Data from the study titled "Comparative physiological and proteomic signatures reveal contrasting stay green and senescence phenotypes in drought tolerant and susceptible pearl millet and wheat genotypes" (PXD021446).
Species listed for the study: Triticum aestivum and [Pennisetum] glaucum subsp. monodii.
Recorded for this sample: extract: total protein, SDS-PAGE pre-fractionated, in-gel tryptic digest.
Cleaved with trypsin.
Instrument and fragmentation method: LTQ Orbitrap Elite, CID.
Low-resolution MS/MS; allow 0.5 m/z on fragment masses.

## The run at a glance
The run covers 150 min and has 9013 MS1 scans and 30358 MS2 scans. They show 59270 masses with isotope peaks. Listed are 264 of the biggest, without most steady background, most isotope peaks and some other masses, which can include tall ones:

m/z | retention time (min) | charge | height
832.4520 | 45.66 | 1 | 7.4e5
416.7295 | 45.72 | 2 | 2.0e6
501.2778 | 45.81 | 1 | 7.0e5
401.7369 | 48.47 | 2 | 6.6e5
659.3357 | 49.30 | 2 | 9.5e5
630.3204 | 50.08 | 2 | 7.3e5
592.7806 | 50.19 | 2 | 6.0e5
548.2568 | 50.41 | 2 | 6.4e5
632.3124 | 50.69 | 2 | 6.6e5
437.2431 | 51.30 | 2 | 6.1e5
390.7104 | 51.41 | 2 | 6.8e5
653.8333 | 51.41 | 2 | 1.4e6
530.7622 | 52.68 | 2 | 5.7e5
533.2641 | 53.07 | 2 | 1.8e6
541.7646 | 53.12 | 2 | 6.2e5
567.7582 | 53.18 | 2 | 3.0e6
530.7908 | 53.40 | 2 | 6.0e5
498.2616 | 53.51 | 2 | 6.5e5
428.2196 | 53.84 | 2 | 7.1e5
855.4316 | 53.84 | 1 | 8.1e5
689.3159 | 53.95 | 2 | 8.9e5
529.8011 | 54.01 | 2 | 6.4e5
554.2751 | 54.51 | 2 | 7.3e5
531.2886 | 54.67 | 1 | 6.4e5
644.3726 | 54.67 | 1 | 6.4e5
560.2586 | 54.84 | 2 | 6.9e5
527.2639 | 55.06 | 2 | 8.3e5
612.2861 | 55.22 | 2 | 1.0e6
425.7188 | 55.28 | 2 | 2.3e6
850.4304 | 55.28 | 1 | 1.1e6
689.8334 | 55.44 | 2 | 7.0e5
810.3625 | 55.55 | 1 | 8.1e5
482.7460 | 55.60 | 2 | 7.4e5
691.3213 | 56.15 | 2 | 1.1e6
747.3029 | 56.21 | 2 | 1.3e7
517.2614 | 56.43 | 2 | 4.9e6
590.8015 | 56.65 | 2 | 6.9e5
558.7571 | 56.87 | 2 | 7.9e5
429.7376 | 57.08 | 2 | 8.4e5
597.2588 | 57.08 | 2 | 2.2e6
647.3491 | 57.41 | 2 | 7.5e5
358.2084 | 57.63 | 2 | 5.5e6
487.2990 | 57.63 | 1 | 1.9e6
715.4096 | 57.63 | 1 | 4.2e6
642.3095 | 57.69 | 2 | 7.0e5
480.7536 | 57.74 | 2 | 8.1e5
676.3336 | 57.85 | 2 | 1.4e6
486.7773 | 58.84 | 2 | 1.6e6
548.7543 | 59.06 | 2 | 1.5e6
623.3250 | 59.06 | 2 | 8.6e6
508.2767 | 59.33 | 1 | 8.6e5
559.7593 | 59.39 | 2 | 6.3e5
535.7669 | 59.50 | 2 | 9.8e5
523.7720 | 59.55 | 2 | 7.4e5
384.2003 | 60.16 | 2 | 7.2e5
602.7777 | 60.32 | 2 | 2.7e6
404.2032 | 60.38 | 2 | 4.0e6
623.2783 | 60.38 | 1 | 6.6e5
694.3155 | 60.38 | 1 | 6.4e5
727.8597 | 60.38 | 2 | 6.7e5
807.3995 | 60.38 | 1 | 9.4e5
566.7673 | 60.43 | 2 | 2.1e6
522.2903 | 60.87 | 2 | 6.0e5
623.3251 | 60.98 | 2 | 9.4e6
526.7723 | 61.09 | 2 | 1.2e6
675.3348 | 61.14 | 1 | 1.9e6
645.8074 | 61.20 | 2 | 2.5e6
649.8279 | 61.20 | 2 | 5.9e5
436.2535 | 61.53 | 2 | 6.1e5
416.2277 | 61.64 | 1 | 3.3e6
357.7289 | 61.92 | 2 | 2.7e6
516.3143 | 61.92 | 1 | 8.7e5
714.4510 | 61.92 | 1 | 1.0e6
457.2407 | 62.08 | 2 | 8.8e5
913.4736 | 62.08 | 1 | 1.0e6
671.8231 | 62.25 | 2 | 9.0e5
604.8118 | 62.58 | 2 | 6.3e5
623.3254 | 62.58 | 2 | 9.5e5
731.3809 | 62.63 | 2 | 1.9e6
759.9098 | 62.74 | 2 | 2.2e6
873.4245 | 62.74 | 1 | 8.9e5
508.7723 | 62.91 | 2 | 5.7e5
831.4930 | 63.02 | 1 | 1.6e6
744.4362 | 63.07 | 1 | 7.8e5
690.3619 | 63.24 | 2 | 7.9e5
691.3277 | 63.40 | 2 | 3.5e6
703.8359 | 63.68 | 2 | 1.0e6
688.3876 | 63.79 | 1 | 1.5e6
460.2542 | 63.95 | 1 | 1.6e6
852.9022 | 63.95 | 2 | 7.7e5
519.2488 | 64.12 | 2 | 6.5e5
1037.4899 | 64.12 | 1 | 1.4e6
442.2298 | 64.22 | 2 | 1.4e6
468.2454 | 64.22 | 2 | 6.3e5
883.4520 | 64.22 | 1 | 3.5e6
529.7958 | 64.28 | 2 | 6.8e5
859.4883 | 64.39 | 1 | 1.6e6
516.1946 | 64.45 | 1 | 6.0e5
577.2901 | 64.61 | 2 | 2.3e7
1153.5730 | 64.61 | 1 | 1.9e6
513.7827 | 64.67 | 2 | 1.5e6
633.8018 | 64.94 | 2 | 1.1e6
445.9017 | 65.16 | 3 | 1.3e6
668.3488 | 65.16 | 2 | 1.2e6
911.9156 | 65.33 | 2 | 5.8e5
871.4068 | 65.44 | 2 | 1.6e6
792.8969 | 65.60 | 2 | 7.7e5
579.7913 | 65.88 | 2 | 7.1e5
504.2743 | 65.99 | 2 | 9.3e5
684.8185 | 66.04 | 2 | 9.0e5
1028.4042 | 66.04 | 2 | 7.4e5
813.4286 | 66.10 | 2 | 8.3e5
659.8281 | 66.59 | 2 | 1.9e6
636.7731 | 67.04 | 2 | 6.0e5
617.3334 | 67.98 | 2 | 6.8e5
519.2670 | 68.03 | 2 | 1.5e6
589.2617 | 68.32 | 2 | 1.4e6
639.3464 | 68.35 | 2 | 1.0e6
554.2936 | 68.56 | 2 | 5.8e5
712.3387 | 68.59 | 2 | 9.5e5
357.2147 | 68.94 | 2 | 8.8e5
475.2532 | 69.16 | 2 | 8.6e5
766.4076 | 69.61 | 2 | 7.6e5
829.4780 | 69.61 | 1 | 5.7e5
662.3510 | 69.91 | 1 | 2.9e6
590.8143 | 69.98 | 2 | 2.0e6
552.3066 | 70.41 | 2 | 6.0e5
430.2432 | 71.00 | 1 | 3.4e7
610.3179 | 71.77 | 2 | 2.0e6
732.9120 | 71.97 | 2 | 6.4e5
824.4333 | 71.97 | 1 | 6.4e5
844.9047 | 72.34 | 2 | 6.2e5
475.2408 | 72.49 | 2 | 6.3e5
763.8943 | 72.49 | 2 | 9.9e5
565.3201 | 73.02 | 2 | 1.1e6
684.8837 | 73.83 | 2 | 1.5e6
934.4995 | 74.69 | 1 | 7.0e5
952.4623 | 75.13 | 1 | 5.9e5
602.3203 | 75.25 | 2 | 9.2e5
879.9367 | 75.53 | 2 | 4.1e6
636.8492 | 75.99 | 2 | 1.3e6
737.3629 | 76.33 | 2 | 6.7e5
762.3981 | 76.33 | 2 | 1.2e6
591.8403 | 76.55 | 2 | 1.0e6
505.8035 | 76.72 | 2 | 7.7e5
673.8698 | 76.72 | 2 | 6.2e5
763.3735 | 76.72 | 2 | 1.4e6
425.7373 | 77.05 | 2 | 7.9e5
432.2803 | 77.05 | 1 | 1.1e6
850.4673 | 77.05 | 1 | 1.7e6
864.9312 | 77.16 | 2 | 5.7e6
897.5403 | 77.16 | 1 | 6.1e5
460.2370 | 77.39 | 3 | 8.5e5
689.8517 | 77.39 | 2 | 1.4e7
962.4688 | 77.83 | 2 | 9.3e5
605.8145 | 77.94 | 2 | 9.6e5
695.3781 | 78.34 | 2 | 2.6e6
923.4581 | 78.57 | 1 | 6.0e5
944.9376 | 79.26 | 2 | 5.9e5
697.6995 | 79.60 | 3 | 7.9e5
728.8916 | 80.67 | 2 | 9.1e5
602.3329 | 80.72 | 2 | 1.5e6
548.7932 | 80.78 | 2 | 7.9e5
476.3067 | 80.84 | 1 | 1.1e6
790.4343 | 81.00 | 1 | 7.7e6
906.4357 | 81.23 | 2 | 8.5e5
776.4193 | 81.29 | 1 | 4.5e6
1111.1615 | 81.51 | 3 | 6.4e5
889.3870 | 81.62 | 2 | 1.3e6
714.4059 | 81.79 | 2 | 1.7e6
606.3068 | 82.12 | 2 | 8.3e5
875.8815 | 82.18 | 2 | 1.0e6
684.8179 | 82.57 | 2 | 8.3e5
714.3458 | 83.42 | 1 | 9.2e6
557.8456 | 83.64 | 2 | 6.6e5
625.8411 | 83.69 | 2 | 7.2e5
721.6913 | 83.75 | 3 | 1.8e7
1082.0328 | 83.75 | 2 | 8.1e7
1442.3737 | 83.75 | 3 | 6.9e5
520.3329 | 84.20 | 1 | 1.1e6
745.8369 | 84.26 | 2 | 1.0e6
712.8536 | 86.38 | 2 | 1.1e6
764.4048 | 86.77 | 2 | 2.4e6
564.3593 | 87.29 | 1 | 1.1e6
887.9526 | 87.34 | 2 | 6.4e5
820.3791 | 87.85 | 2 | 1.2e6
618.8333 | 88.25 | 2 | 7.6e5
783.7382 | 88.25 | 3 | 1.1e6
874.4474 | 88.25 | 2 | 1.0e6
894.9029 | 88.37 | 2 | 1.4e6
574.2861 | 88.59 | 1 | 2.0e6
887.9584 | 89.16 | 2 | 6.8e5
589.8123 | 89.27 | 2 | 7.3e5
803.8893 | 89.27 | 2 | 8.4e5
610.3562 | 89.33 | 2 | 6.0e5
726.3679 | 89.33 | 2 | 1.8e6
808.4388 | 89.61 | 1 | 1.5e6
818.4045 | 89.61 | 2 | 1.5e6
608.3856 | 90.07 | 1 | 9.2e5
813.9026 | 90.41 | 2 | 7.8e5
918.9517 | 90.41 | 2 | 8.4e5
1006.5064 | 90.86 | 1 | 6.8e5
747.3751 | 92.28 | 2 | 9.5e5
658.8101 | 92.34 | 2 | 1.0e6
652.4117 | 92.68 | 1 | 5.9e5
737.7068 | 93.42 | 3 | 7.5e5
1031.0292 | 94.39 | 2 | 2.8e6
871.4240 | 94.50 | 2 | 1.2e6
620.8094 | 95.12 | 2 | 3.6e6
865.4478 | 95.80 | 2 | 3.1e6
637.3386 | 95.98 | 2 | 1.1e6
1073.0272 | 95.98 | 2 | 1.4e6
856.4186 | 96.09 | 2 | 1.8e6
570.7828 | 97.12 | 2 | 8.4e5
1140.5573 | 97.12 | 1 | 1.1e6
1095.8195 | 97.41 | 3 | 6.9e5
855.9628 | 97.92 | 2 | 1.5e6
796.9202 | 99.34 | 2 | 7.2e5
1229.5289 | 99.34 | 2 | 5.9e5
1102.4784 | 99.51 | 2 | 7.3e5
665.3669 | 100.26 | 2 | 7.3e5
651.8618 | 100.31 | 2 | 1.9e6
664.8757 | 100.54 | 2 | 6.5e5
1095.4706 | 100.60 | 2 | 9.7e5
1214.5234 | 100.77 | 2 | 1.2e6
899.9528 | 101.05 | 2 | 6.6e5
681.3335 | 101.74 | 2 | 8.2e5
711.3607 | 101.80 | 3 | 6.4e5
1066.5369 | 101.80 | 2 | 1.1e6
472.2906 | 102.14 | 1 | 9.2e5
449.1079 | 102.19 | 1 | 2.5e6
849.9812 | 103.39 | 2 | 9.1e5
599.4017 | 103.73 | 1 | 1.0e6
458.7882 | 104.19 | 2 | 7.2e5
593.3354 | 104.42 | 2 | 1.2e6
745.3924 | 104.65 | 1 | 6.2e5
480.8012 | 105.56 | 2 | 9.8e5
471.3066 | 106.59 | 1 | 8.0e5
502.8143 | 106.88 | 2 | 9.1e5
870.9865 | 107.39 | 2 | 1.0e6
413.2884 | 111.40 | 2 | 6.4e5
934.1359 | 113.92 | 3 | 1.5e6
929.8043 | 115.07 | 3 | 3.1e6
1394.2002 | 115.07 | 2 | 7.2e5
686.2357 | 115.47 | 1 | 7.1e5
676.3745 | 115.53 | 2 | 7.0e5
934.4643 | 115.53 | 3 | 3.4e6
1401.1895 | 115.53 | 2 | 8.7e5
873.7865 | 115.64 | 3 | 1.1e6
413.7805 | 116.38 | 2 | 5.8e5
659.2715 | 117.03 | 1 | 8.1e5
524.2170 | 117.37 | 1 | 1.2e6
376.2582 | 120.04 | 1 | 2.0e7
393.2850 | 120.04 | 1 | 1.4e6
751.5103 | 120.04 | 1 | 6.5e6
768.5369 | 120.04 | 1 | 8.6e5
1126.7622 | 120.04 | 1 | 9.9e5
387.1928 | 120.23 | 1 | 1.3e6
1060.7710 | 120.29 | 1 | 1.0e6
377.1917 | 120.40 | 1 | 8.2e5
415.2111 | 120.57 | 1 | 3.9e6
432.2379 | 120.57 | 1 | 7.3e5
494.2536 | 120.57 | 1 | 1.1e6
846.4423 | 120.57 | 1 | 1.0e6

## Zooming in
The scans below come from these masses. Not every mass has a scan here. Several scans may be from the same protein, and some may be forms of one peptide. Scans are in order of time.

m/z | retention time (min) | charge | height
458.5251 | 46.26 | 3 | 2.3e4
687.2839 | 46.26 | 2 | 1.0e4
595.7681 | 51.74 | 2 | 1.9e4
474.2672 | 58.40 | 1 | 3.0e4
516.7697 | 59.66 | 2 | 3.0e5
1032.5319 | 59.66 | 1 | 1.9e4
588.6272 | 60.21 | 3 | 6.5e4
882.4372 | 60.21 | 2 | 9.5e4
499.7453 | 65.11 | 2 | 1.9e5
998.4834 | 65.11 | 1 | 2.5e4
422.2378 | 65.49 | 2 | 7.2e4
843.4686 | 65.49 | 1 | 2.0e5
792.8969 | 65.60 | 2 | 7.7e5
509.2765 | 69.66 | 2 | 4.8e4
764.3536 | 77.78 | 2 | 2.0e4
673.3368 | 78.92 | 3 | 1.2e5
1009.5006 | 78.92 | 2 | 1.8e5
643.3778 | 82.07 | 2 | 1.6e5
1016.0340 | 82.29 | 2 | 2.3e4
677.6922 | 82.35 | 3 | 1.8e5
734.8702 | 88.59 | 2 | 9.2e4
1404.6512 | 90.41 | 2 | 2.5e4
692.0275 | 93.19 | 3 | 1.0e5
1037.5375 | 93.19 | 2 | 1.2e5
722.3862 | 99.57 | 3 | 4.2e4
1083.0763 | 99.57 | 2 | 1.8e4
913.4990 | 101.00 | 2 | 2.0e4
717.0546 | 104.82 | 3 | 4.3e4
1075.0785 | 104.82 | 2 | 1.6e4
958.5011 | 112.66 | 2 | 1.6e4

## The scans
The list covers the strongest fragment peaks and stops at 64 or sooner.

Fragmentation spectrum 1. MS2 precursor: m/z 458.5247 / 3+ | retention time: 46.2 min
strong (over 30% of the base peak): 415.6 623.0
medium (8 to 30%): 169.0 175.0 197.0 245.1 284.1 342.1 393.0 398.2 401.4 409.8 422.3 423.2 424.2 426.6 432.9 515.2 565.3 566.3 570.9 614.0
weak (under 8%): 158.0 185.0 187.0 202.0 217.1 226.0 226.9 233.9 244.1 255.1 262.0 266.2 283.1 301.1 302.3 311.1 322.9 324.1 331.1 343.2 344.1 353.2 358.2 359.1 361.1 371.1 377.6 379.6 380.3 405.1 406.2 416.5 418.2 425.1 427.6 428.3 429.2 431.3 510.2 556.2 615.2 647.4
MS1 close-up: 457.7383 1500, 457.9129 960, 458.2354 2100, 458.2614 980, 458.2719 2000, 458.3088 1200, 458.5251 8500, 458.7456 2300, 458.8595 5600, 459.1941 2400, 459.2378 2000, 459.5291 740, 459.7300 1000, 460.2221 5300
Candidate: [Acetyl]-SDTDEHHFESK
P(correct): 0.95
Other candidates: -
Protein: Eukaryotic translation initiation factor 5A (CAMPLR22A2D_LOCUS2580, A0A3B6AYN5, Triticum aestivum)
Peak identities:
  245.1 b2
  393.0 y6^2
  415.6 y10^3
  432.9 b7^2
  510.2 y4
  565.3 y9^2
  570.9 b9^2
  614.0 y10-18^2 or b10^2
  623.0 y10^2
  647.4 y5

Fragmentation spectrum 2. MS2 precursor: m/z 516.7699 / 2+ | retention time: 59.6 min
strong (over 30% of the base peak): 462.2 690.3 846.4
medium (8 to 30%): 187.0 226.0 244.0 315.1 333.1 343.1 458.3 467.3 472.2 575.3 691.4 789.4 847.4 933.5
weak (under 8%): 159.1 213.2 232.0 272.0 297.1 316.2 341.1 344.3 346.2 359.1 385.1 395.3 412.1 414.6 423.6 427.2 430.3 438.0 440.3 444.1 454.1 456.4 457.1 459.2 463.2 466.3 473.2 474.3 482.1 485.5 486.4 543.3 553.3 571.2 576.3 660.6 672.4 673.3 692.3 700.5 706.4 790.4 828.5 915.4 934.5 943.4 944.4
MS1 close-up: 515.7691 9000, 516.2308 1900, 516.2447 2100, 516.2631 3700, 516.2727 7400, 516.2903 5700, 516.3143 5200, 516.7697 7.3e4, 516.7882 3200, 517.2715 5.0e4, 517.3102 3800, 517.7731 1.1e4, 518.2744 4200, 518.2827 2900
Candidate: VSGVDLETGR
P(correct): 0.99
Other candidates: -
Protein: Patatin (CFC21_074899, A0A9R1HPC0, Triticum aestivum)
Peak identities:
  159.1 a2
  187.0 b2
  226.0 b3-18
  244.0 b3
  315.1 a4 or y3-18
  333.1 y3
  343.1 b4
  440.3 b5-18
  444.1 y4-18
  458.3 b5
  459.2 b5 13C
  462.2 y4
  463.2 y4 13C
  467.3 y9^2
  553.3 b6-18
  571.2 b6
  575.3 y5
  576.3 y5 13C
  690.3 y6
  691.4 y6 13C
  700.5 b7
  789.4 y7
  828.5 y8-18
  846.4 y8
  847.4 y8 13C
  915.4 y9-18
  933.5 y9
  934.5 y9 13C

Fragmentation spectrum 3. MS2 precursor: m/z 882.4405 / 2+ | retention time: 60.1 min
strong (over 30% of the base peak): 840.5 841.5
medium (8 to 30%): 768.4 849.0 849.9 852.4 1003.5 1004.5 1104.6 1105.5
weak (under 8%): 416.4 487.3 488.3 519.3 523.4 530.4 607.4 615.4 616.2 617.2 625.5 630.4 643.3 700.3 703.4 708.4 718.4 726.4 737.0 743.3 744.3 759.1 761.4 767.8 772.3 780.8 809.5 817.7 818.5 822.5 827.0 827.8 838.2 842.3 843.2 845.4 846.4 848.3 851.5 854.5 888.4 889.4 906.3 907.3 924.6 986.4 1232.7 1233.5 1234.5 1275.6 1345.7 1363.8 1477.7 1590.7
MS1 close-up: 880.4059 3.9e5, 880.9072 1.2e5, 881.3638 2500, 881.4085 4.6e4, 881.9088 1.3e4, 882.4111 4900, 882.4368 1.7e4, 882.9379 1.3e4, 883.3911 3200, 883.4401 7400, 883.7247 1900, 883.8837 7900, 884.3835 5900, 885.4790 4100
Candidate: unassigned

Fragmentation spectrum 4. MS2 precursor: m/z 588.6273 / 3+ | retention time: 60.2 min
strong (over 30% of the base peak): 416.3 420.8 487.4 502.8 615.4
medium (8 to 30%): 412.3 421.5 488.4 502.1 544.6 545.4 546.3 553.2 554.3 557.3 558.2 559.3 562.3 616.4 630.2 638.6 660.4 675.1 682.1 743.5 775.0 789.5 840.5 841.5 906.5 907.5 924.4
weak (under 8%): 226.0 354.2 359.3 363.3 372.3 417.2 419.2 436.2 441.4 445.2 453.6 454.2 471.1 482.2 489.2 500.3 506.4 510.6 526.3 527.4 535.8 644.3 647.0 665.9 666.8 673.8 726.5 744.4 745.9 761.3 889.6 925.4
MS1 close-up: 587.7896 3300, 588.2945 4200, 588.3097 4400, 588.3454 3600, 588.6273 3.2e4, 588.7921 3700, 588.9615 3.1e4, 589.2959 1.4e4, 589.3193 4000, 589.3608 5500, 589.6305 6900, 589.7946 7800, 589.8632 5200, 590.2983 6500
Candidate: ADSGASK[Carbamyl]TYPQQAGAIR
P(correct): 0.90
Other candidates: -
Protein: Eukaryotic translation initiation factor 5A (CAMPLR22A2D_LOCUS2580, A0A3B6AYN5, Triticum aestivum)
Peak identities:
  359.3 y3
  416.3 y4
  417.2 y4 13C
  420.8 y8^2
  487.4 y5
  488.4 y5 13C
  553.2 y10^2
  615.4 y6
  616.4 y6 13C
  638.6 y11^2
  660.4 b7
  675.1 b13^2
  682.1 y12^2
  726.5 y7-17
  743.5 y7
  745.9 y14^2
  761.3 b8
  789.5 y15^2
  840.5 y8
  841.5 y8 13C
  906.5 b9-18
  907.5 b9-18 13C
  924.4 b9
  925.4 b9 13C

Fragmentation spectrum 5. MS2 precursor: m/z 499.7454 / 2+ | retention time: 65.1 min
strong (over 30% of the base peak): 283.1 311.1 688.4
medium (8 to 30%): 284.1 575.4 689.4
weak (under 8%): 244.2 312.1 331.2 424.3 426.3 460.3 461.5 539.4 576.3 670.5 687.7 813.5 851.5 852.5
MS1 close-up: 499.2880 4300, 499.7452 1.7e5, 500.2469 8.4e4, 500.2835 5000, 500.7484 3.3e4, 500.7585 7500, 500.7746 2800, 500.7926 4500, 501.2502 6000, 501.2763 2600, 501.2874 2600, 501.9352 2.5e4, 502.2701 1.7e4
Candidate: FYIDESPK
P(correct): 0.99
Other candidates: -
Protein: Patatin (CFC21_074899, A0A9R1HPC0, Triticum aestivum)
Peak identities:
  244.2 y2
  283.1 a2
  311.1 b2
  331.2 y3
  424.3 b3
  460.3 y4
  461.5 y4 13C
  539.4 b4
  575.4 y5
  576.3 y5 13C
  670.5 y6-18
  688.4 y6
  689.4 y6 13C
  851.5 y7

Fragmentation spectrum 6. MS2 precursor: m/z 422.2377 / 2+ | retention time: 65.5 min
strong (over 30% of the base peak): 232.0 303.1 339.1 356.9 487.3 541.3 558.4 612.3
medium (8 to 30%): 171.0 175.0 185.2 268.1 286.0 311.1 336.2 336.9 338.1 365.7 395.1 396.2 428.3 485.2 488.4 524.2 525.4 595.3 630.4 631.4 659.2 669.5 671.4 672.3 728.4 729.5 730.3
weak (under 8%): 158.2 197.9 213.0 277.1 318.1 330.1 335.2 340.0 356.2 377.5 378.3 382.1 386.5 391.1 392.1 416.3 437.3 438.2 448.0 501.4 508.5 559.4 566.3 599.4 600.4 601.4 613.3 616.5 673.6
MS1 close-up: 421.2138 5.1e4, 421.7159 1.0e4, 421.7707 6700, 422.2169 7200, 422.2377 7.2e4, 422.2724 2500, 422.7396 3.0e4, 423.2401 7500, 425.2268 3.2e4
Candidate: [Acetyl]-AATAAIAGR
P(correct): 0.99
Other candidates: -
Protein: SHSP domain-containing protein (LOC123180919, A0A3B5ZTA7, Triticum aestivum)
Peak identities:
  158.2 y1-17
  175.0 y1
  185.2 b2
  232.0 y2
  268.1 b3-18
  286.0 b3
  303.1 y3
  339.1 b4-18
  356.9 y8-18^2 or b4
  365.7 y8^2
  416.3 y4
  428.3 b5
  487.3 y5
  488.4 y5 13C
  541.3 b6
  558.4 y6
  559.4 y6 13C
  612.3 b7
  613.3 b7 13C
  659.2 y7
  669.5 b8

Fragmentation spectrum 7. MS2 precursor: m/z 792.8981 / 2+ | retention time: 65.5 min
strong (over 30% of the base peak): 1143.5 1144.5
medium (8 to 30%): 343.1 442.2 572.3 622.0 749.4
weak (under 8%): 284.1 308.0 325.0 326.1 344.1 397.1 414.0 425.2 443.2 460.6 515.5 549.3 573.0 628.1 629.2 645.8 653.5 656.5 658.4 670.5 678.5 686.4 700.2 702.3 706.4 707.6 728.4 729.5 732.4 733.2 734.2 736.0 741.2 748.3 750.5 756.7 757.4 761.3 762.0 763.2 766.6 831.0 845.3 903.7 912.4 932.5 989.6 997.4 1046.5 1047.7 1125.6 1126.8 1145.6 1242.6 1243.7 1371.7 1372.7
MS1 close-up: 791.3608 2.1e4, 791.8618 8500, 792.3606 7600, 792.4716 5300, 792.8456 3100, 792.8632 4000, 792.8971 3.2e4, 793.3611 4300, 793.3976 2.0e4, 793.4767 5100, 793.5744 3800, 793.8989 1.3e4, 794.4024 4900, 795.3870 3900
Candidate: NVEVPGGGTNAEELAK
P(correct): 0.99
Other candidates: -
Protein: Patatin (CFC21_074899, A0A9R1HPC0, Triticum aestivum)
Peak identities:
  326.1 b3-17
  343.1 b3
  442.2 b4
  572.3 y5-17 or y12^2
  622.0 y13^2
  686.4 y14^2
  932.5 y9
  989.6 y10
  1046.5 y11
  1047.7 y11 13C
  1143.5 y12
  1144.5 y12 13C
  1242.6 y13
  1243.7 y13 13C
  1371.7 y14
  1372.7 y14 13C

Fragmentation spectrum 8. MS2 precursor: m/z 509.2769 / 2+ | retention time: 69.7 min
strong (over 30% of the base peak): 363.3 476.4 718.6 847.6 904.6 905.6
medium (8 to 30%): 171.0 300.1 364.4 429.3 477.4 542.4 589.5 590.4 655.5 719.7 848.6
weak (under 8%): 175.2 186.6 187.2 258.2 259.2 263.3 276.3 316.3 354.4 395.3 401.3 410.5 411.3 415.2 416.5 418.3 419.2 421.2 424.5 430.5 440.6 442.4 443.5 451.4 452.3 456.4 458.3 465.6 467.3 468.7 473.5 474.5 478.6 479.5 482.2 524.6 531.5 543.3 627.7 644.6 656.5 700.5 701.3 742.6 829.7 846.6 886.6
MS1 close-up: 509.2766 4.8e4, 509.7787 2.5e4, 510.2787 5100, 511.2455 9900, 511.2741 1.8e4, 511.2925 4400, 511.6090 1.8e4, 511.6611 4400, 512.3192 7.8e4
Candidate: IGEELLSEK
P(correct): 0.99
Other candidates: -
Protein: Patatin (CFC21_074899, A0A9R1HPC0, Triticum aestivum)
Peak identities:
  171.0 b2
  258.2 y2-18
  259.2 y2-17
  276.3 y2
  300.1 b3
  363.3 y3
  364.4 y3 13C
  401.3 a4
  411.3 b4-18
  429.3 b4
  430.5 b4 13C
  458.3 y4-18
  476.4 y4
  477.4 y4 13C
  542.4 b5
  543.3 b5 13C
  589.5 y5
  590.4 y5 13C
  655.5 b6
  656.5 b6 13C
  700.5 y6-18
  718.6 y6
  719.7 y6 13C
  742.6 b7
  847.6 y7
  848.6 y7 13C
  886.6 y8-18
  904.6 y8
  905.6 y8 13C

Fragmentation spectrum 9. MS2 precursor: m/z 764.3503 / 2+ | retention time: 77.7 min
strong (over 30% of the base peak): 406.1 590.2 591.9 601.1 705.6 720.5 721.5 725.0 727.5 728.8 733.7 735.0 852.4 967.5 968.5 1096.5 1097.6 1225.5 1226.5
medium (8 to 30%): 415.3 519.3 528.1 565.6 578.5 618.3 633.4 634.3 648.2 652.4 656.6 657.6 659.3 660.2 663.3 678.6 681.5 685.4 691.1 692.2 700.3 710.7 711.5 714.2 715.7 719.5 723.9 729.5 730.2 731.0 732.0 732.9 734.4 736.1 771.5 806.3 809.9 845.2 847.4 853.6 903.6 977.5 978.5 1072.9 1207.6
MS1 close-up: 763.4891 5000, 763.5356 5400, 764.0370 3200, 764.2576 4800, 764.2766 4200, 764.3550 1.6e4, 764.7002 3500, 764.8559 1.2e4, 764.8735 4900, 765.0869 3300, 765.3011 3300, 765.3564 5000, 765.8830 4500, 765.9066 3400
Candidate: K[Carbamyl]MEEDFDALTASK
P(correct): 0.65
Other candidates: [Carbamyl]-KMEEDFDALTASK (confidence 0.25)
Protein: UspA domain-containing protein (CAMPLR22A2D_LOCUS2010, A0A7H4LFL3, Triticum aestivum)
Peak identities (top candidate):
  406.1 y4
  415.3 b3-17
  519.3 y5
  590.2 y6
  648.2 a5
  659.3 b5-17
  705.6 y7
  806.3 b6-17
  852.4 y8
  853.6 y8 13C
  967.5 y9
  968.5 y9 13C
  1096.5 y10
  1097.6 y10 13C
  1207.6 y11-18
  1225.5 y11
  1226.5 y11 13C

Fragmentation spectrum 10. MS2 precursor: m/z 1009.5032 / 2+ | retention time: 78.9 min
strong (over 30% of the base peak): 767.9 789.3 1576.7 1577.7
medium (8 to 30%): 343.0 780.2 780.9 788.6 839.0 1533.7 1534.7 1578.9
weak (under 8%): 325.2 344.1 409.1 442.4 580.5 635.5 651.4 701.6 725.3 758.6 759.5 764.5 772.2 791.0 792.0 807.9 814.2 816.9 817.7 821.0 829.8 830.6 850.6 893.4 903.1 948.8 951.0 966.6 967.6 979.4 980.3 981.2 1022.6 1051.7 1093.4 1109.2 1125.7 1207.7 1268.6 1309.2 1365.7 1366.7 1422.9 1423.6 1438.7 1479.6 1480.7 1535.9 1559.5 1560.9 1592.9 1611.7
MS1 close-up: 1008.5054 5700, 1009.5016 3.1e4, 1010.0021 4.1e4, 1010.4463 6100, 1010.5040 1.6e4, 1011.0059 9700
Compared with scan 7, the neutral mass is about 433.21 Da heavier. The peaks in common include scan 7's b3. Shifted by that mass, divided by the ion's charge: scan 7's y9 to 1365.7 (y12 here), y11 to 1479.6 (y14 here), y12 to 1576.7 (y15 here), y14^2 to 903.1 (y17^2 here).
Candidate: NVEVPGGGTNAEELAK[Carbamyl]YAR
P(correct): 0.90
Other candidates: -
Protein: Patatin (CFC21_074899, A0A9R1HPC0, Triticum aestivum)
Peak identities:
  325.2 b3-18
  343.0 b3
  409.1 y3
  651.4 y5
  764.5 y6
  780.2 y15-18^2 or y15-17^2
  789.3 y15^2
  893.4 y7
  903.1 y17^2
  979.4 b11-17
  1022.6 y8
  1093.4 y9
  1207.7 y10
  1365.7 y12
  1366.7 y12 13C
  1438.7 b15
  1479.6 y14
  1576.7 y15
  1577.7 y15 13C

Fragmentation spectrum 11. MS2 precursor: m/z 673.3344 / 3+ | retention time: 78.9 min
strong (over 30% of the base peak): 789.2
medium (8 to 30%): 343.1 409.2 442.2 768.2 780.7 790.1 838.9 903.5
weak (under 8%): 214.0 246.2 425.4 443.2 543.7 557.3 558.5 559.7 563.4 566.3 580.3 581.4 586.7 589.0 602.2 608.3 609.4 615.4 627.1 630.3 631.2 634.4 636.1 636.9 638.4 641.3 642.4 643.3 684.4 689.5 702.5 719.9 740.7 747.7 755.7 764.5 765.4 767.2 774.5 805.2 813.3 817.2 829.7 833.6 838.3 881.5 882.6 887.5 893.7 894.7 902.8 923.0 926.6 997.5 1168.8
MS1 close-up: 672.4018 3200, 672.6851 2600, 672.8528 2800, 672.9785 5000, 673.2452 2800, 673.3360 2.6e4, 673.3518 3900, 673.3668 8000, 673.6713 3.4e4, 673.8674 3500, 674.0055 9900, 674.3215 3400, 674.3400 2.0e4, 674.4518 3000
Same neutral mass as scan 10, at another charge and at about the same time. Shared peaks include scan 10's b3, y3, y6 and y15^2.
Candidate: NVEVPGGGTNAEELAK[Carbamyl]YAR
P(correct): 0.90
Other candidates: -
Protein: Patatin (CFC21_074899, A0A9R1HPC0, Triticum aestivum)
Peak identities:
  214.0 b2
  246.2 y2
  343.1 b3
  409.2 y3
  442.2 b4
  443.2 b4 13C
  580.3 y4
  581.4 y4 13C
  684.4 b14^2
  719.9 b15^2
  764.5 y6
  789.2 y15^2
  838.9 y16^2

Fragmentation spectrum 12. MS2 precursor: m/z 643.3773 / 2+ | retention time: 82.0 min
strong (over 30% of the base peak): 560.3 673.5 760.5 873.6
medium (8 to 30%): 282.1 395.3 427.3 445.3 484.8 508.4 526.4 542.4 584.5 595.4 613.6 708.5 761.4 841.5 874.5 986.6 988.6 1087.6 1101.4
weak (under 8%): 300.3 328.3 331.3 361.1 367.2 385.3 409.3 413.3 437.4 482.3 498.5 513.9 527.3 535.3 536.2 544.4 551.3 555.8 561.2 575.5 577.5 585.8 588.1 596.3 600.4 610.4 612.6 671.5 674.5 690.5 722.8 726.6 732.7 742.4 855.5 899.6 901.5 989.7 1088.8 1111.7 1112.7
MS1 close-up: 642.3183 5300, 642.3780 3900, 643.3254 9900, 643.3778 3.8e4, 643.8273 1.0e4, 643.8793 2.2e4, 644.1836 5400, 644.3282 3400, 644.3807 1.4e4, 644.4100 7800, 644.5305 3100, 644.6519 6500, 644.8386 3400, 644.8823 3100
Candidate: VVTILSIDGGGVR
P(correct): 0.99
Other candidates: -
Protein: Patatin (CFC21_074899, A0A9R1HPC0, Triticum aestivum)
Peak identities:
  282.1 b3-18
  300.3 b3
  331.3 y3
  385.3 a4
  395.3 b4-18
  413.3 b4
  427.3 y5-18
  437.4 y9^2
  445.3 y5
  498.5 a5
  508.4 b5-18
  526.4 b5
  527.3 b5 13C
  542.4 y6-18
  544.4 y11^2
  560.3 y6
  561.2 y6 13C
  595.4 b6-18
  596.3 b6-18 13C
  673.5 y7
  674.5 y7 13C
  708.5 b7-18
  726.6 b7
  742.4 y8-18
  760.5 y8
  761.4 y8 13C
  841.5 b8
  855.5 y9-18
  873.6 y9
  874.5 y9 13C
  986.6 y10
  1087.6 y11
  1088.8 y11 13C
  1111.7 b12
  1112.7 b12 13C

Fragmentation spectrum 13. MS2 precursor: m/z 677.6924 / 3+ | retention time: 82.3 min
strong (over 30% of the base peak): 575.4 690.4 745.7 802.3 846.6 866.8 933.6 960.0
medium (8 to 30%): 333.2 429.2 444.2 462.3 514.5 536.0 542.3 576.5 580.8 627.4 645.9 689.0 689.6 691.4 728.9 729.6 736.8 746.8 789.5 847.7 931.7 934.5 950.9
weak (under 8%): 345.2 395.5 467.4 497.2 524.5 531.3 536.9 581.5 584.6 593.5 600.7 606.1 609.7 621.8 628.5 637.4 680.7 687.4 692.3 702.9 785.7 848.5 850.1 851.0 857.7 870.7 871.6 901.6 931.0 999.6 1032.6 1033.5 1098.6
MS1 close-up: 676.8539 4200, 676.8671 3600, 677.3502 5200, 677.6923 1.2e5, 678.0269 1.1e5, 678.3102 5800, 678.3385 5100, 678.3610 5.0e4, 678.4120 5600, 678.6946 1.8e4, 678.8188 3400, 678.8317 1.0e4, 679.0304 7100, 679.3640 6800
Against scan 2, this peptide measures about 998.53 Da heavier. Shared peaks include that scan's y3, y4, y5, y6, y7, y8, y9 and y9^2.
Candidate: IGEELLSEKVSGVDLETGR
P(correct): 0.99
Other candidates: -
Protein: Patatin (CFC21_074899, A0A9R1HPC0, Triticum aestivum)
Peak identities:
  333.2 y3
  429.2 b4
  444.2 y4-18
  462.3 y4
  467.4 y9^2
  542.3 b5
  575.4 y5
  576.5 y5 13C
  580.8 y11^2
  593.5 b11^2
  627.4 a6
  637.4 b6-18
  689.0 y13^2
  690.4 y6
  691.4 y6 13C
  728.9 b14^2
  745.7 y14^2
  785.7 b15^2
  789.5 y7
  802.3 y15^2
  846.6 y8
  847.7 y8 13C
  850.1 b16^2
  866.8 y16^2
  871.6 b8
  931.0 y17^2
  933.6 y9
  934.5 y9 13C
  960.0 y18^2
  999.6 b9
  1032.6 y10
  1033.5 y10 13C
  1098.6 b10

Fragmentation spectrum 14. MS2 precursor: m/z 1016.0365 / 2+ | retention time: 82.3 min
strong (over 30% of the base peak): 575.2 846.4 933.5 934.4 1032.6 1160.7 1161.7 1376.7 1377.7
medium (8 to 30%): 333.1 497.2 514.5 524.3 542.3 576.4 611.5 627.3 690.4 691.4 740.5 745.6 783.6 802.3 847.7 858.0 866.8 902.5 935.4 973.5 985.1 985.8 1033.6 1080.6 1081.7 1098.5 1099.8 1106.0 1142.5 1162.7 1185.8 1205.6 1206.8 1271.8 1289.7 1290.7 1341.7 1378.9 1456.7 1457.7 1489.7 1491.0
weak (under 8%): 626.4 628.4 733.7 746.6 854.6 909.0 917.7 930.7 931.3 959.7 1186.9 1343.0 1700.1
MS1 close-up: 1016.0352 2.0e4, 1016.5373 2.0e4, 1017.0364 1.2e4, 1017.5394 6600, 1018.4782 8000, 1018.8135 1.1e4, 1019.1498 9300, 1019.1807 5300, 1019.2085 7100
The same neutral mass as scan 13, at another charge and at about the same time. Shared peaks include scan 13's y8, y9, y10, y14^2, y15^2, y16^2, y17^2 and y18^2.
Candidate: IGEELLSEKVSGVDLETGR
P(correct): 0.99
Other candidates: -
Protein: Patatin (CFC21_074899, A0A9R1HPC0, Triticum aestivum)
Peak identities:
  333.1 y3
  524.3 b5-18
  542.3 b5
  575.2 y5
  576.4 y5 13C
  627.3 a6
  690.4 y6
  691.4 y6 13C
  745.6 y14^2
  802.3 y15^2
  846.4 y8
  866.8 y16^2
  931.3 y17^2
  933.5 y9
  934.4 y9 13C
  959.7 y18^2
  1032.6 y10
  1033.6 y10 13C
  1080.6 b10-18
  1081.7 b10-18 13C
  1098.5 b10
  1160.7 y11
  1161.7 y11 13C
  1185.8 b11
  1186.9 b11 13C
  1289.7 y12
  1290.7 y12 13C
  1341.7 b13
  1376.7 y13
  1377.7 y13 13C
  1456.7 b14
  1457.7 b14 13C
  1489.7 y14

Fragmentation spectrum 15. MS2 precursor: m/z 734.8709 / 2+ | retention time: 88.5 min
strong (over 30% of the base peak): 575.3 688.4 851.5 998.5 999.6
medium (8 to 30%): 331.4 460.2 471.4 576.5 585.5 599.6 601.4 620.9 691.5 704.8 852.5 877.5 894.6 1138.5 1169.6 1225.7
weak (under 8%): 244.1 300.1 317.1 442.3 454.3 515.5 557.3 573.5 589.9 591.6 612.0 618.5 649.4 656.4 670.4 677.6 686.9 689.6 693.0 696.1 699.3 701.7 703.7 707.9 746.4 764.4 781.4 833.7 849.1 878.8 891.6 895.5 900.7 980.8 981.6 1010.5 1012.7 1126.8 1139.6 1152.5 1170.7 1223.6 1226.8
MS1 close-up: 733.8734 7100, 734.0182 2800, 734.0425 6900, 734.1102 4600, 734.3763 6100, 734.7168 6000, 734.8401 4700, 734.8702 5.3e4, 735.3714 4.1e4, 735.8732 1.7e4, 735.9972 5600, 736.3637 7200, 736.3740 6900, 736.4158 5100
Against scan 5, this peptide measures about 470.25 Da heavier. Recurring here: that scan's y2, y3, y4, y5, y6 and y7. Shifted by that mass: scan 5's b2 to 781.4 (b6 here), b3 to 894.6 (b7 here).
Candidate: DLAK[Carbamyl]FYIDESPK
P(correct): 0.90
Other candidates: -
Protein: Patatin (CFC21_074899, A0A9R1HPC0, Triticum aestivum)
Peak identities:
  244.1 y2
  300.1 b3
  331.4 y3
  442.3 y4-18
  454.3 b4-17
  460.2 y4
  471.4 b4
  557.3 y5-18
  575.3 y5
  576.5 y5 13C
  585.5 y9^2
  601.4 b5-17
  618.5 b5
  620.9 y10^2
  670.4 y6-18
  688.4 y6
  689.6 y6 13C
  764.4 b6-17
  781.4 b6
  851.5 y7
  852.5 y7 13C
  877.5 b7-17
  894.6 b7
  895.5 b7 13C
  998.5 y8
  999.6 y8 13C
  1138.5 b9
  1139.6 b9 13C
  1152.5 y9-17
  1169.6 y9
  1170.7 y9 13C
  1223.6 y10-17
  1225.7 b10
  1226.8 b10 13C

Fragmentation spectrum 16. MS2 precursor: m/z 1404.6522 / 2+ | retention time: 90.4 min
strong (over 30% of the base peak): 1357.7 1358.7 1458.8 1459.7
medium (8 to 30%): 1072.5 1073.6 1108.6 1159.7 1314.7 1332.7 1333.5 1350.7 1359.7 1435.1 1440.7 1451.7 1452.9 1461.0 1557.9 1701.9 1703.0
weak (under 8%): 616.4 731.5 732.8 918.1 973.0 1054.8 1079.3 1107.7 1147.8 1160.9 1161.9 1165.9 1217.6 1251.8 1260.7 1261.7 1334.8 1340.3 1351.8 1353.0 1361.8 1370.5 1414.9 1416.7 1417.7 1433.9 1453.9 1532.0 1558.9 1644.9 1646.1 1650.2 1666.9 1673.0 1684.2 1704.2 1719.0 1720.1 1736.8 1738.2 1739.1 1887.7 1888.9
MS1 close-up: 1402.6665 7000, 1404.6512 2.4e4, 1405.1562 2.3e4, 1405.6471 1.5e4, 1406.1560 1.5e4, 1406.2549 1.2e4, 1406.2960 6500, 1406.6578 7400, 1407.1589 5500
Candidate: STNVLYGADWGSVTPTSPEDDAEVAAR
P(correct): 0.90
Other candidates: -
Protein: UspA domain-containing protein (CAMPLR22A2D_LOCUS2010, A0A7H4LFL3, Triticum aestivum)
Peak identities:
  616.4 y6
  731.5 y7
  1072.5 y10
  1073.6 y10 13C
  1107.7 b10
  1159.7 y11
  1251.8 b12
  1260.7 y12
  1261.7 y12 13C
  1332.7 b13-18
  1333.5 b13-18 13C
  1350.7 b13
  1351.8 b13 13C
  1357.7 y13
  1358.7 y13 13C
  1433.9 b14-18
  1440.7 y14-18
  1451.7 b14
  1458.8 y14
  1459.7 y14 13C
  1557.9 y15
  1558.9 y15 13C
  1644.9 y16
  1701.9 y17
  1703.0 y17 13C
  1719.0 b17-18
  1720.1 b17-18 13C
  1736.8 b17

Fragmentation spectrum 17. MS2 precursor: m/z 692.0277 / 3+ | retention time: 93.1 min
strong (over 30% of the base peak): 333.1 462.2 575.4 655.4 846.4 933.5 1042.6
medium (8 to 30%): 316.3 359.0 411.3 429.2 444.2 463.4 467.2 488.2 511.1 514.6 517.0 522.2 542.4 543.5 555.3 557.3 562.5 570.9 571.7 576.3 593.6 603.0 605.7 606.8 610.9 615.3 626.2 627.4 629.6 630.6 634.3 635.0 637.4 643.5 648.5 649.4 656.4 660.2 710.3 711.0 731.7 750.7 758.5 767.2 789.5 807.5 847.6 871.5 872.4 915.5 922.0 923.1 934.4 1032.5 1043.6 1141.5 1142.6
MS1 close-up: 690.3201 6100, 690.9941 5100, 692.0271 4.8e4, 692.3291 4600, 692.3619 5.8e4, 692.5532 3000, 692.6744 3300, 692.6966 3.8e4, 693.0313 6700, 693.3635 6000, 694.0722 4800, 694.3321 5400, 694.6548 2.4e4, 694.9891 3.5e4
Compared with scan 14, the neutral mass is about 43.00 Da heavier. Recurring here: that scan's b5, y3, y5, y8, y9 and y10. Moved by the same mass, divided by the ion's charge: scan 14's y14^2 to 767.2.
Candidate: IGEELLSEK[Carbamyl]VSGVDLETGR
P(correct): 0.90
Other candidates: -
Protein: Patatin (CFC21_074899, A0A9R1HPC0, Triticum aestivum)
Peak identities:
  333.1 y3
  429.2 b4
  462.2 y4
  467.2 y9^2
  517.0 y10^2
  542.4 b5
  543.5 b5 13C
  557.3 y5-18
  575.4 y5
  576.3 y5 13C
  627.4 a6
  637.4 b6-18
  643.5 b12^2
  655.4 b6
  656.4 b6 13C
  710.3 y13^2
  767.2 y14^2
  789.5 y7
  846.4 y8
  847.6 y8 13C
  871.5 b8 or b16^2
  922.0 b17^2
  933.5 y9
  934.4 y9 13C
  1032.5 y10
  1042.6 b9
  1043.6 b9 13C

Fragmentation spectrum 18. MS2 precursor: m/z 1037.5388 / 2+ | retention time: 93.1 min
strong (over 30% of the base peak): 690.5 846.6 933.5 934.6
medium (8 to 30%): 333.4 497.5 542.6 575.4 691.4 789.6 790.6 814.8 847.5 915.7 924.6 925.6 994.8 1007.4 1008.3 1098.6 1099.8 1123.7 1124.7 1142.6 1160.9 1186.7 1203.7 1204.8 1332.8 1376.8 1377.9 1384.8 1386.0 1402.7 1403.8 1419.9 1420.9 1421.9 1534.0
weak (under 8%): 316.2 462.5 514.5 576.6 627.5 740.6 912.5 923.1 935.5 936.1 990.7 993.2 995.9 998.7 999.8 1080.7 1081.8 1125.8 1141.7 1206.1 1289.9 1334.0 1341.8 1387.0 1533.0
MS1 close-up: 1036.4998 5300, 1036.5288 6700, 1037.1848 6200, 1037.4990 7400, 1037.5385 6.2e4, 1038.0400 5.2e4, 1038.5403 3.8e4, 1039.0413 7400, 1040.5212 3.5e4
The same neutral mass as scan 17, in a different charge state and at about the same time. Shared peaks include scan 17's y3, y4, y5, y7, y8 and y9.
Candidate: IGEELLSEK[Carbamyl]VSGVDLETGR
P(correct): 0.90
Other candidates: -
Protein: Patatin (CFC21_074899, A0A9R1HPC0, Triticum aestivum)
Peak identities:
  316.2 y3-17
  333.4 y3
  462.5 y4
  514.5 a5
  575.4 y5
  576.6 y5 13C
  627.5 a6
  690.5 y6
  691.4 y6 13C
  789.6 y7
  814.8 y15-18^2
  846.6 y8
  847.5 y8 13C
  933.5 y9
  934.6 y9 13C
  1123.7 b10-18
  1141.7 b10
  1186.7 y11-17
  1203.7 y11
  1204.8 y11 13C
  1332.8 y12
  1384.8 b13
  1386.0 b13 13C
  1419.9 y13
  1420.9 y13 13C
  1533.0 y14

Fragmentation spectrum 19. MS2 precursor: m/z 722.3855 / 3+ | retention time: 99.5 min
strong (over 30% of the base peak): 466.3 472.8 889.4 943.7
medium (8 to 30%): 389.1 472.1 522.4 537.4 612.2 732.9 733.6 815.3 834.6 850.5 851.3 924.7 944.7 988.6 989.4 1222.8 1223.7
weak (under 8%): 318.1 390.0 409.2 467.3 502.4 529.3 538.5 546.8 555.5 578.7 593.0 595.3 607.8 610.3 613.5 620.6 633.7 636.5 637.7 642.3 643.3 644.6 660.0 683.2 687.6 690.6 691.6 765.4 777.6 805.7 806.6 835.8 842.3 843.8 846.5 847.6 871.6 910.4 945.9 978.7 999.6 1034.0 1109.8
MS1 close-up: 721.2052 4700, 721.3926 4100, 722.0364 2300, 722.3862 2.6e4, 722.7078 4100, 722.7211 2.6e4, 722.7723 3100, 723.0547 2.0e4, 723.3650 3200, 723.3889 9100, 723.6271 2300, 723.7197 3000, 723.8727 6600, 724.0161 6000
Candidate: [Acetyl]-M[Oxidation]QAPTNPPVDLPPLVAPPPR
P(correct): 0.99
Other candidates: -
Protein: UspA domain-containing protein (CAMPLR22A2D_LOCUS2010, A0A7H4LFL3, Triticum aestivum)
Peak identities:
  318.1 b2
  389.1 b3
  390.0 b3 13C
  466.3 y4
  467.3 y4 13C
  537.4 y5
  538.5 y5 13C
  612.2 b11^2
  732.9 y14^2
  765.4 b14^2
  815.3 b15^2
  846.5 y8
  847.6 y8 13C
  850.5 b16^2
  889.4 y17^2
  924.7 y18^2
  943.7 y9
  944.7 y9 13C
  988.6 y19^2
  1222.8 b11

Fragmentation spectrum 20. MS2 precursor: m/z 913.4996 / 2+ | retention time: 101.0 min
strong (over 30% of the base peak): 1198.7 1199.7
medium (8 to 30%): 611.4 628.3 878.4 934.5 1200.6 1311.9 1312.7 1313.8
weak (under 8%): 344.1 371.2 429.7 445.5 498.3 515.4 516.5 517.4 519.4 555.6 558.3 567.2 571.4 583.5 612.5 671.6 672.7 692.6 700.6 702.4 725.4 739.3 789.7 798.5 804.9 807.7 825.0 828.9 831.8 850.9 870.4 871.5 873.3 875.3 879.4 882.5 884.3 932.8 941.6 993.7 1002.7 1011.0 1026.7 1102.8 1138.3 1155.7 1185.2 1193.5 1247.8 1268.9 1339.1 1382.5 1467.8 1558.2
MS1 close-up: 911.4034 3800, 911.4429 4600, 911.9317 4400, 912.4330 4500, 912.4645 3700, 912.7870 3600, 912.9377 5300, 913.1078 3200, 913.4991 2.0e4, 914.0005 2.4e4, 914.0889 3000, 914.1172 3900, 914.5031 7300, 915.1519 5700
Candidate: unassigned

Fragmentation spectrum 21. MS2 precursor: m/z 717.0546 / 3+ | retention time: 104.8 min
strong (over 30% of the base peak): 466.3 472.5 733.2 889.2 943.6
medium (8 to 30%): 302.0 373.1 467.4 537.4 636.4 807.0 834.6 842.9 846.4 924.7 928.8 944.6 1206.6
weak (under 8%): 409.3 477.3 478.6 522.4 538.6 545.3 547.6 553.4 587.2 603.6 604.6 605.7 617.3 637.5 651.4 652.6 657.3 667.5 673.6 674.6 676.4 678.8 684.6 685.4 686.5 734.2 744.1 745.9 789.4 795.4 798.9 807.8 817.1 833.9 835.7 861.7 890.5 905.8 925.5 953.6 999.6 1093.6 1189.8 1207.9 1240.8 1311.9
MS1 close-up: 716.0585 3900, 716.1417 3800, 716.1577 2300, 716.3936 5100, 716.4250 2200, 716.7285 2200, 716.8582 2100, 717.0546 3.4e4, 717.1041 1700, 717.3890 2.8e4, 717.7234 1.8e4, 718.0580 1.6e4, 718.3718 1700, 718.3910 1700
Compared with scan 19, the neutral mass is about 15.99 Da lighter. Recurring here: scan 19's y4, y5, y8, y9, y14^2, y17^2 and y18^2. Moved by the same mass, divided by the ion's charge: scan 19's b2 to 302.0, b3 to 373.1, b11 to 1206.6, b15^2 to 807.0, b16^2 to 842.9.
Candidate: [Acetyl]-MQAPTNPPVDLPPLVAPPPR
P(correct): 0.99
Other candidates: -
Protein: UspA domain-containing protein (CAMPLR22A2D_LOCUS2010, A0A7H4LFL3, Triticum aestivum)
Peak identities:
  302.0 b2
  373.1 b3
  466.3 y4
  467.4 y4 13C
  472.5 y9^2
  537.4 y5
  636.4 y6
  637.5 y6 13C
  684.6 y13^2
  685.4 b6
  733.2 y14^2
  807.0 b15^2
  842.9 b16^2
  846.4 y8
  889.2 y17^2
  924.7 y18^2
  943.6 y9
  944.6 y9 13C
  1093.6 b10
  1206.6 b11

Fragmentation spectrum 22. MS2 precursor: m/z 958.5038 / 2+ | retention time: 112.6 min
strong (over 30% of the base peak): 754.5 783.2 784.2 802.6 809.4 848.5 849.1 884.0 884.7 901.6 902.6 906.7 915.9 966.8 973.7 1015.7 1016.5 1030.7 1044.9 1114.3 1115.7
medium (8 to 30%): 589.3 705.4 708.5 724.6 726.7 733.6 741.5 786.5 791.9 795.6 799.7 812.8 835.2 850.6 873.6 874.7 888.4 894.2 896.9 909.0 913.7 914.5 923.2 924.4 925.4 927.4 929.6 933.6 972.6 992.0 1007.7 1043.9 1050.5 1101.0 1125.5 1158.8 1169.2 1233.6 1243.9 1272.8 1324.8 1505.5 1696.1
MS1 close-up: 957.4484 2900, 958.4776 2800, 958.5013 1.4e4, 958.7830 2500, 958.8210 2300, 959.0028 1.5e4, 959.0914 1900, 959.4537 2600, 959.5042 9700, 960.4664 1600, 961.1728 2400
Candidate: AFNLIDGAVAANNPTLLAM
P(correct): 0.60
Other candidates: -
Protein: Patatin (CFC21_074899, A0A9R1HPC0, Triticum aestivum), if the peptide is right
Peak identities:
  741.5 y7-18
  802.6 b8
  873.6 y8
  901.6 b9
  902.6 b9 13C
  972.6 b10
  1015.7 y10
  1016.5 y10 13C
  1696.1 b17

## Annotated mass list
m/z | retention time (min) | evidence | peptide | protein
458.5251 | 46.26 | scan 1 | [Acetyl]-SDTDEHHFESK | Eukaryotic translation initiation factor 5A (A0A3B6AYN5)
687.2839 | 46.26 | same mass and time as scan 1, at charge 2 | [Acetyl]-SDTDEHHFESK | Eukaryotic translation initiation factor 5A (A0A3B6AYN5)
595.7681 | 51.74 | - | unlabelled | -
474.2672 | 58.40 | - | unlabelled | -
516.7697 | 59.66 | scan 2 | VSGVDLETGR | Patatin (A0A9R1HPC0)
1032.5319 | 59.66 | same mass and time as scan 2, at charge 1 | VSGVDLETGR | Patatin (A0A9R1HPC0)
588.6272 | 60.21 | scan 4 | ADSGASK[Carbamyl]TYPQQAGAIR | Eukaryotic translation initiation factor 5A (A0A3B6AYN5)
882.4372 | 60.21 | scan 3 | unlabelled | -
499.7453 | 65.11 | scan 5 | FYIDESPK | Patatin (A0A9R1HPC0)
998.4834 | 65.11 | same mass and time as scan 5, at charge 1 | FYIDESPK | Patatin (A0A9R1HPC0)
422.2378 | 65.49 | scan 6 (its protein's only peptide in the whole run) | [Acetyl]-AATAAIAGR | SHSP domain-containing protein (A0A3B5ZTA7) (rests on one peptide)
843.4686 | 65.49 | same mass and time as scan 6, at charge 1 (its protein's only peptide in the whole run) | [Acetyl]-AATAAIAGR | SHSP domain-containing protein (A0A3B5ZTA7) (rests on one peptide)
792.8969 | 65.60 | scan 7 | NVEVPGGGTNAEELAK | Patatin (A0A9R1HPC0)
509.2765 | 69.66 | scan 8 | IGEELLSEK | Patatin (A0A9R1HPC0)
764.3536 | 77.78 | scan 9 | K[Carbamyl]MEEDFDALTASK (site uncertain) | UspA domain-containing protein (A0A7H4LFL3)
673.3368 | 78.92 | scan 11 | NVEVPGGGTNAEELAK[Carbamyl]YAR | Patatin (A0A9R1HPC0)
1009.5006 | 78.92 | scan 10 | NVEVPGGGTNAEELAK[Carbamyl]YAR | Patatin (A0A9R1HPC0)
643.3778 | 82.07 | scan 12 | VVTILSIDGGGVR | Patatin (A0A9R1HPC0)
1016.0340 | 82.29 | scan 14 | IGEELLSEKVSGVDLETGR | Patatin (A0A9R1HPC0)
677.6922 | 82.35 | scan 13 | IGEELLSEKVSGVDLETGR | Patatin (A0A9R1HPC0)
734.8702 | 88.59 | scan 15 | DLAK[Carbamyl]FYIDESPK | Patatin (A0A9R1HPC0)
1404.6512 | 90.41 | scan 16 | STNVLYGADWGSVTPTSPEDDAEVAAR | UspA domain-containing protein (A0A7H4LFL3)
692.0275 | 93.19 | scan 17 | IGEELLSEK[Carbamyl]VSGVDLETGR | Patatin (A0A9R1HPC0)
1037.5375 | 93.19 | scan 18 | IGEELLSEK[Carbamyl]VSGVDLETGR | Patatin (A0A9R1HPC0)
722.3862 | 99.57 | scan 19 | [Acetyl]-M[Oxidation]QAPTNPPVDLPPLVAPPPR | UspA domain-containing protein (A0A7H4LFL3)
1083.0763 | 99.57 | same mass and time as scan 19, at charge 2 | [Acetyl]-M[Oxidation]QAPTNPPVDLPPLVAPPPR | UspA domain-containing protein (A0A7H4LFL3)
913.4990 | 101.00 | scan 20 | unlabelled | -
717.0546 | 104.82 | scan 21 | [Acetyl]-MQAPTNPPVDLPPLVAPPPR | UspA domain-containing protein (A0A7H4LFL3)
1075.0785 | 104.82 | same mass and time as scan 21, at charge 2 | [Acetyl]-MQAPTNPPVDLPPLVAPPPR | UspA domain-containing protein (A0A7H4LFL3)
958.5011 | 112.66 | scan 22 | AFNLIDGAVAANNPTLLAM (uncertain) | Patatin (A0A9R1HPC0), if the peptide is right

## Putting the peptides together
- Scans 1 and 4: 2 peptides of Eukaryotic translation initiation factor 5A (CAMPLR22A2D_LOCUS2580, A0A3B6AYN5, Triticum aestivum). These scans cover residues 2-29 of its 161 residues.
- Scans 2, 5, 7, 8, 10, 11, 12, 13, 14, 15, 17 and 18: 8 peptides of Patatin (CFC21_074899, A0A9R1HPC0, Triticum aestivum). These scans cover residues 15-27, 87-98 and 343-380 of its 392 residues. Scan 22 may belong here too.
- Scans 9, 16, 19 and 21: 3 peptides of UspA domain-containing protein (CAMPLR22A2D_LOCUS2010, A0A7H4LFL3, Triticum aestivum). These scans cover residues 1-20 and 94-133 of its 260 residues.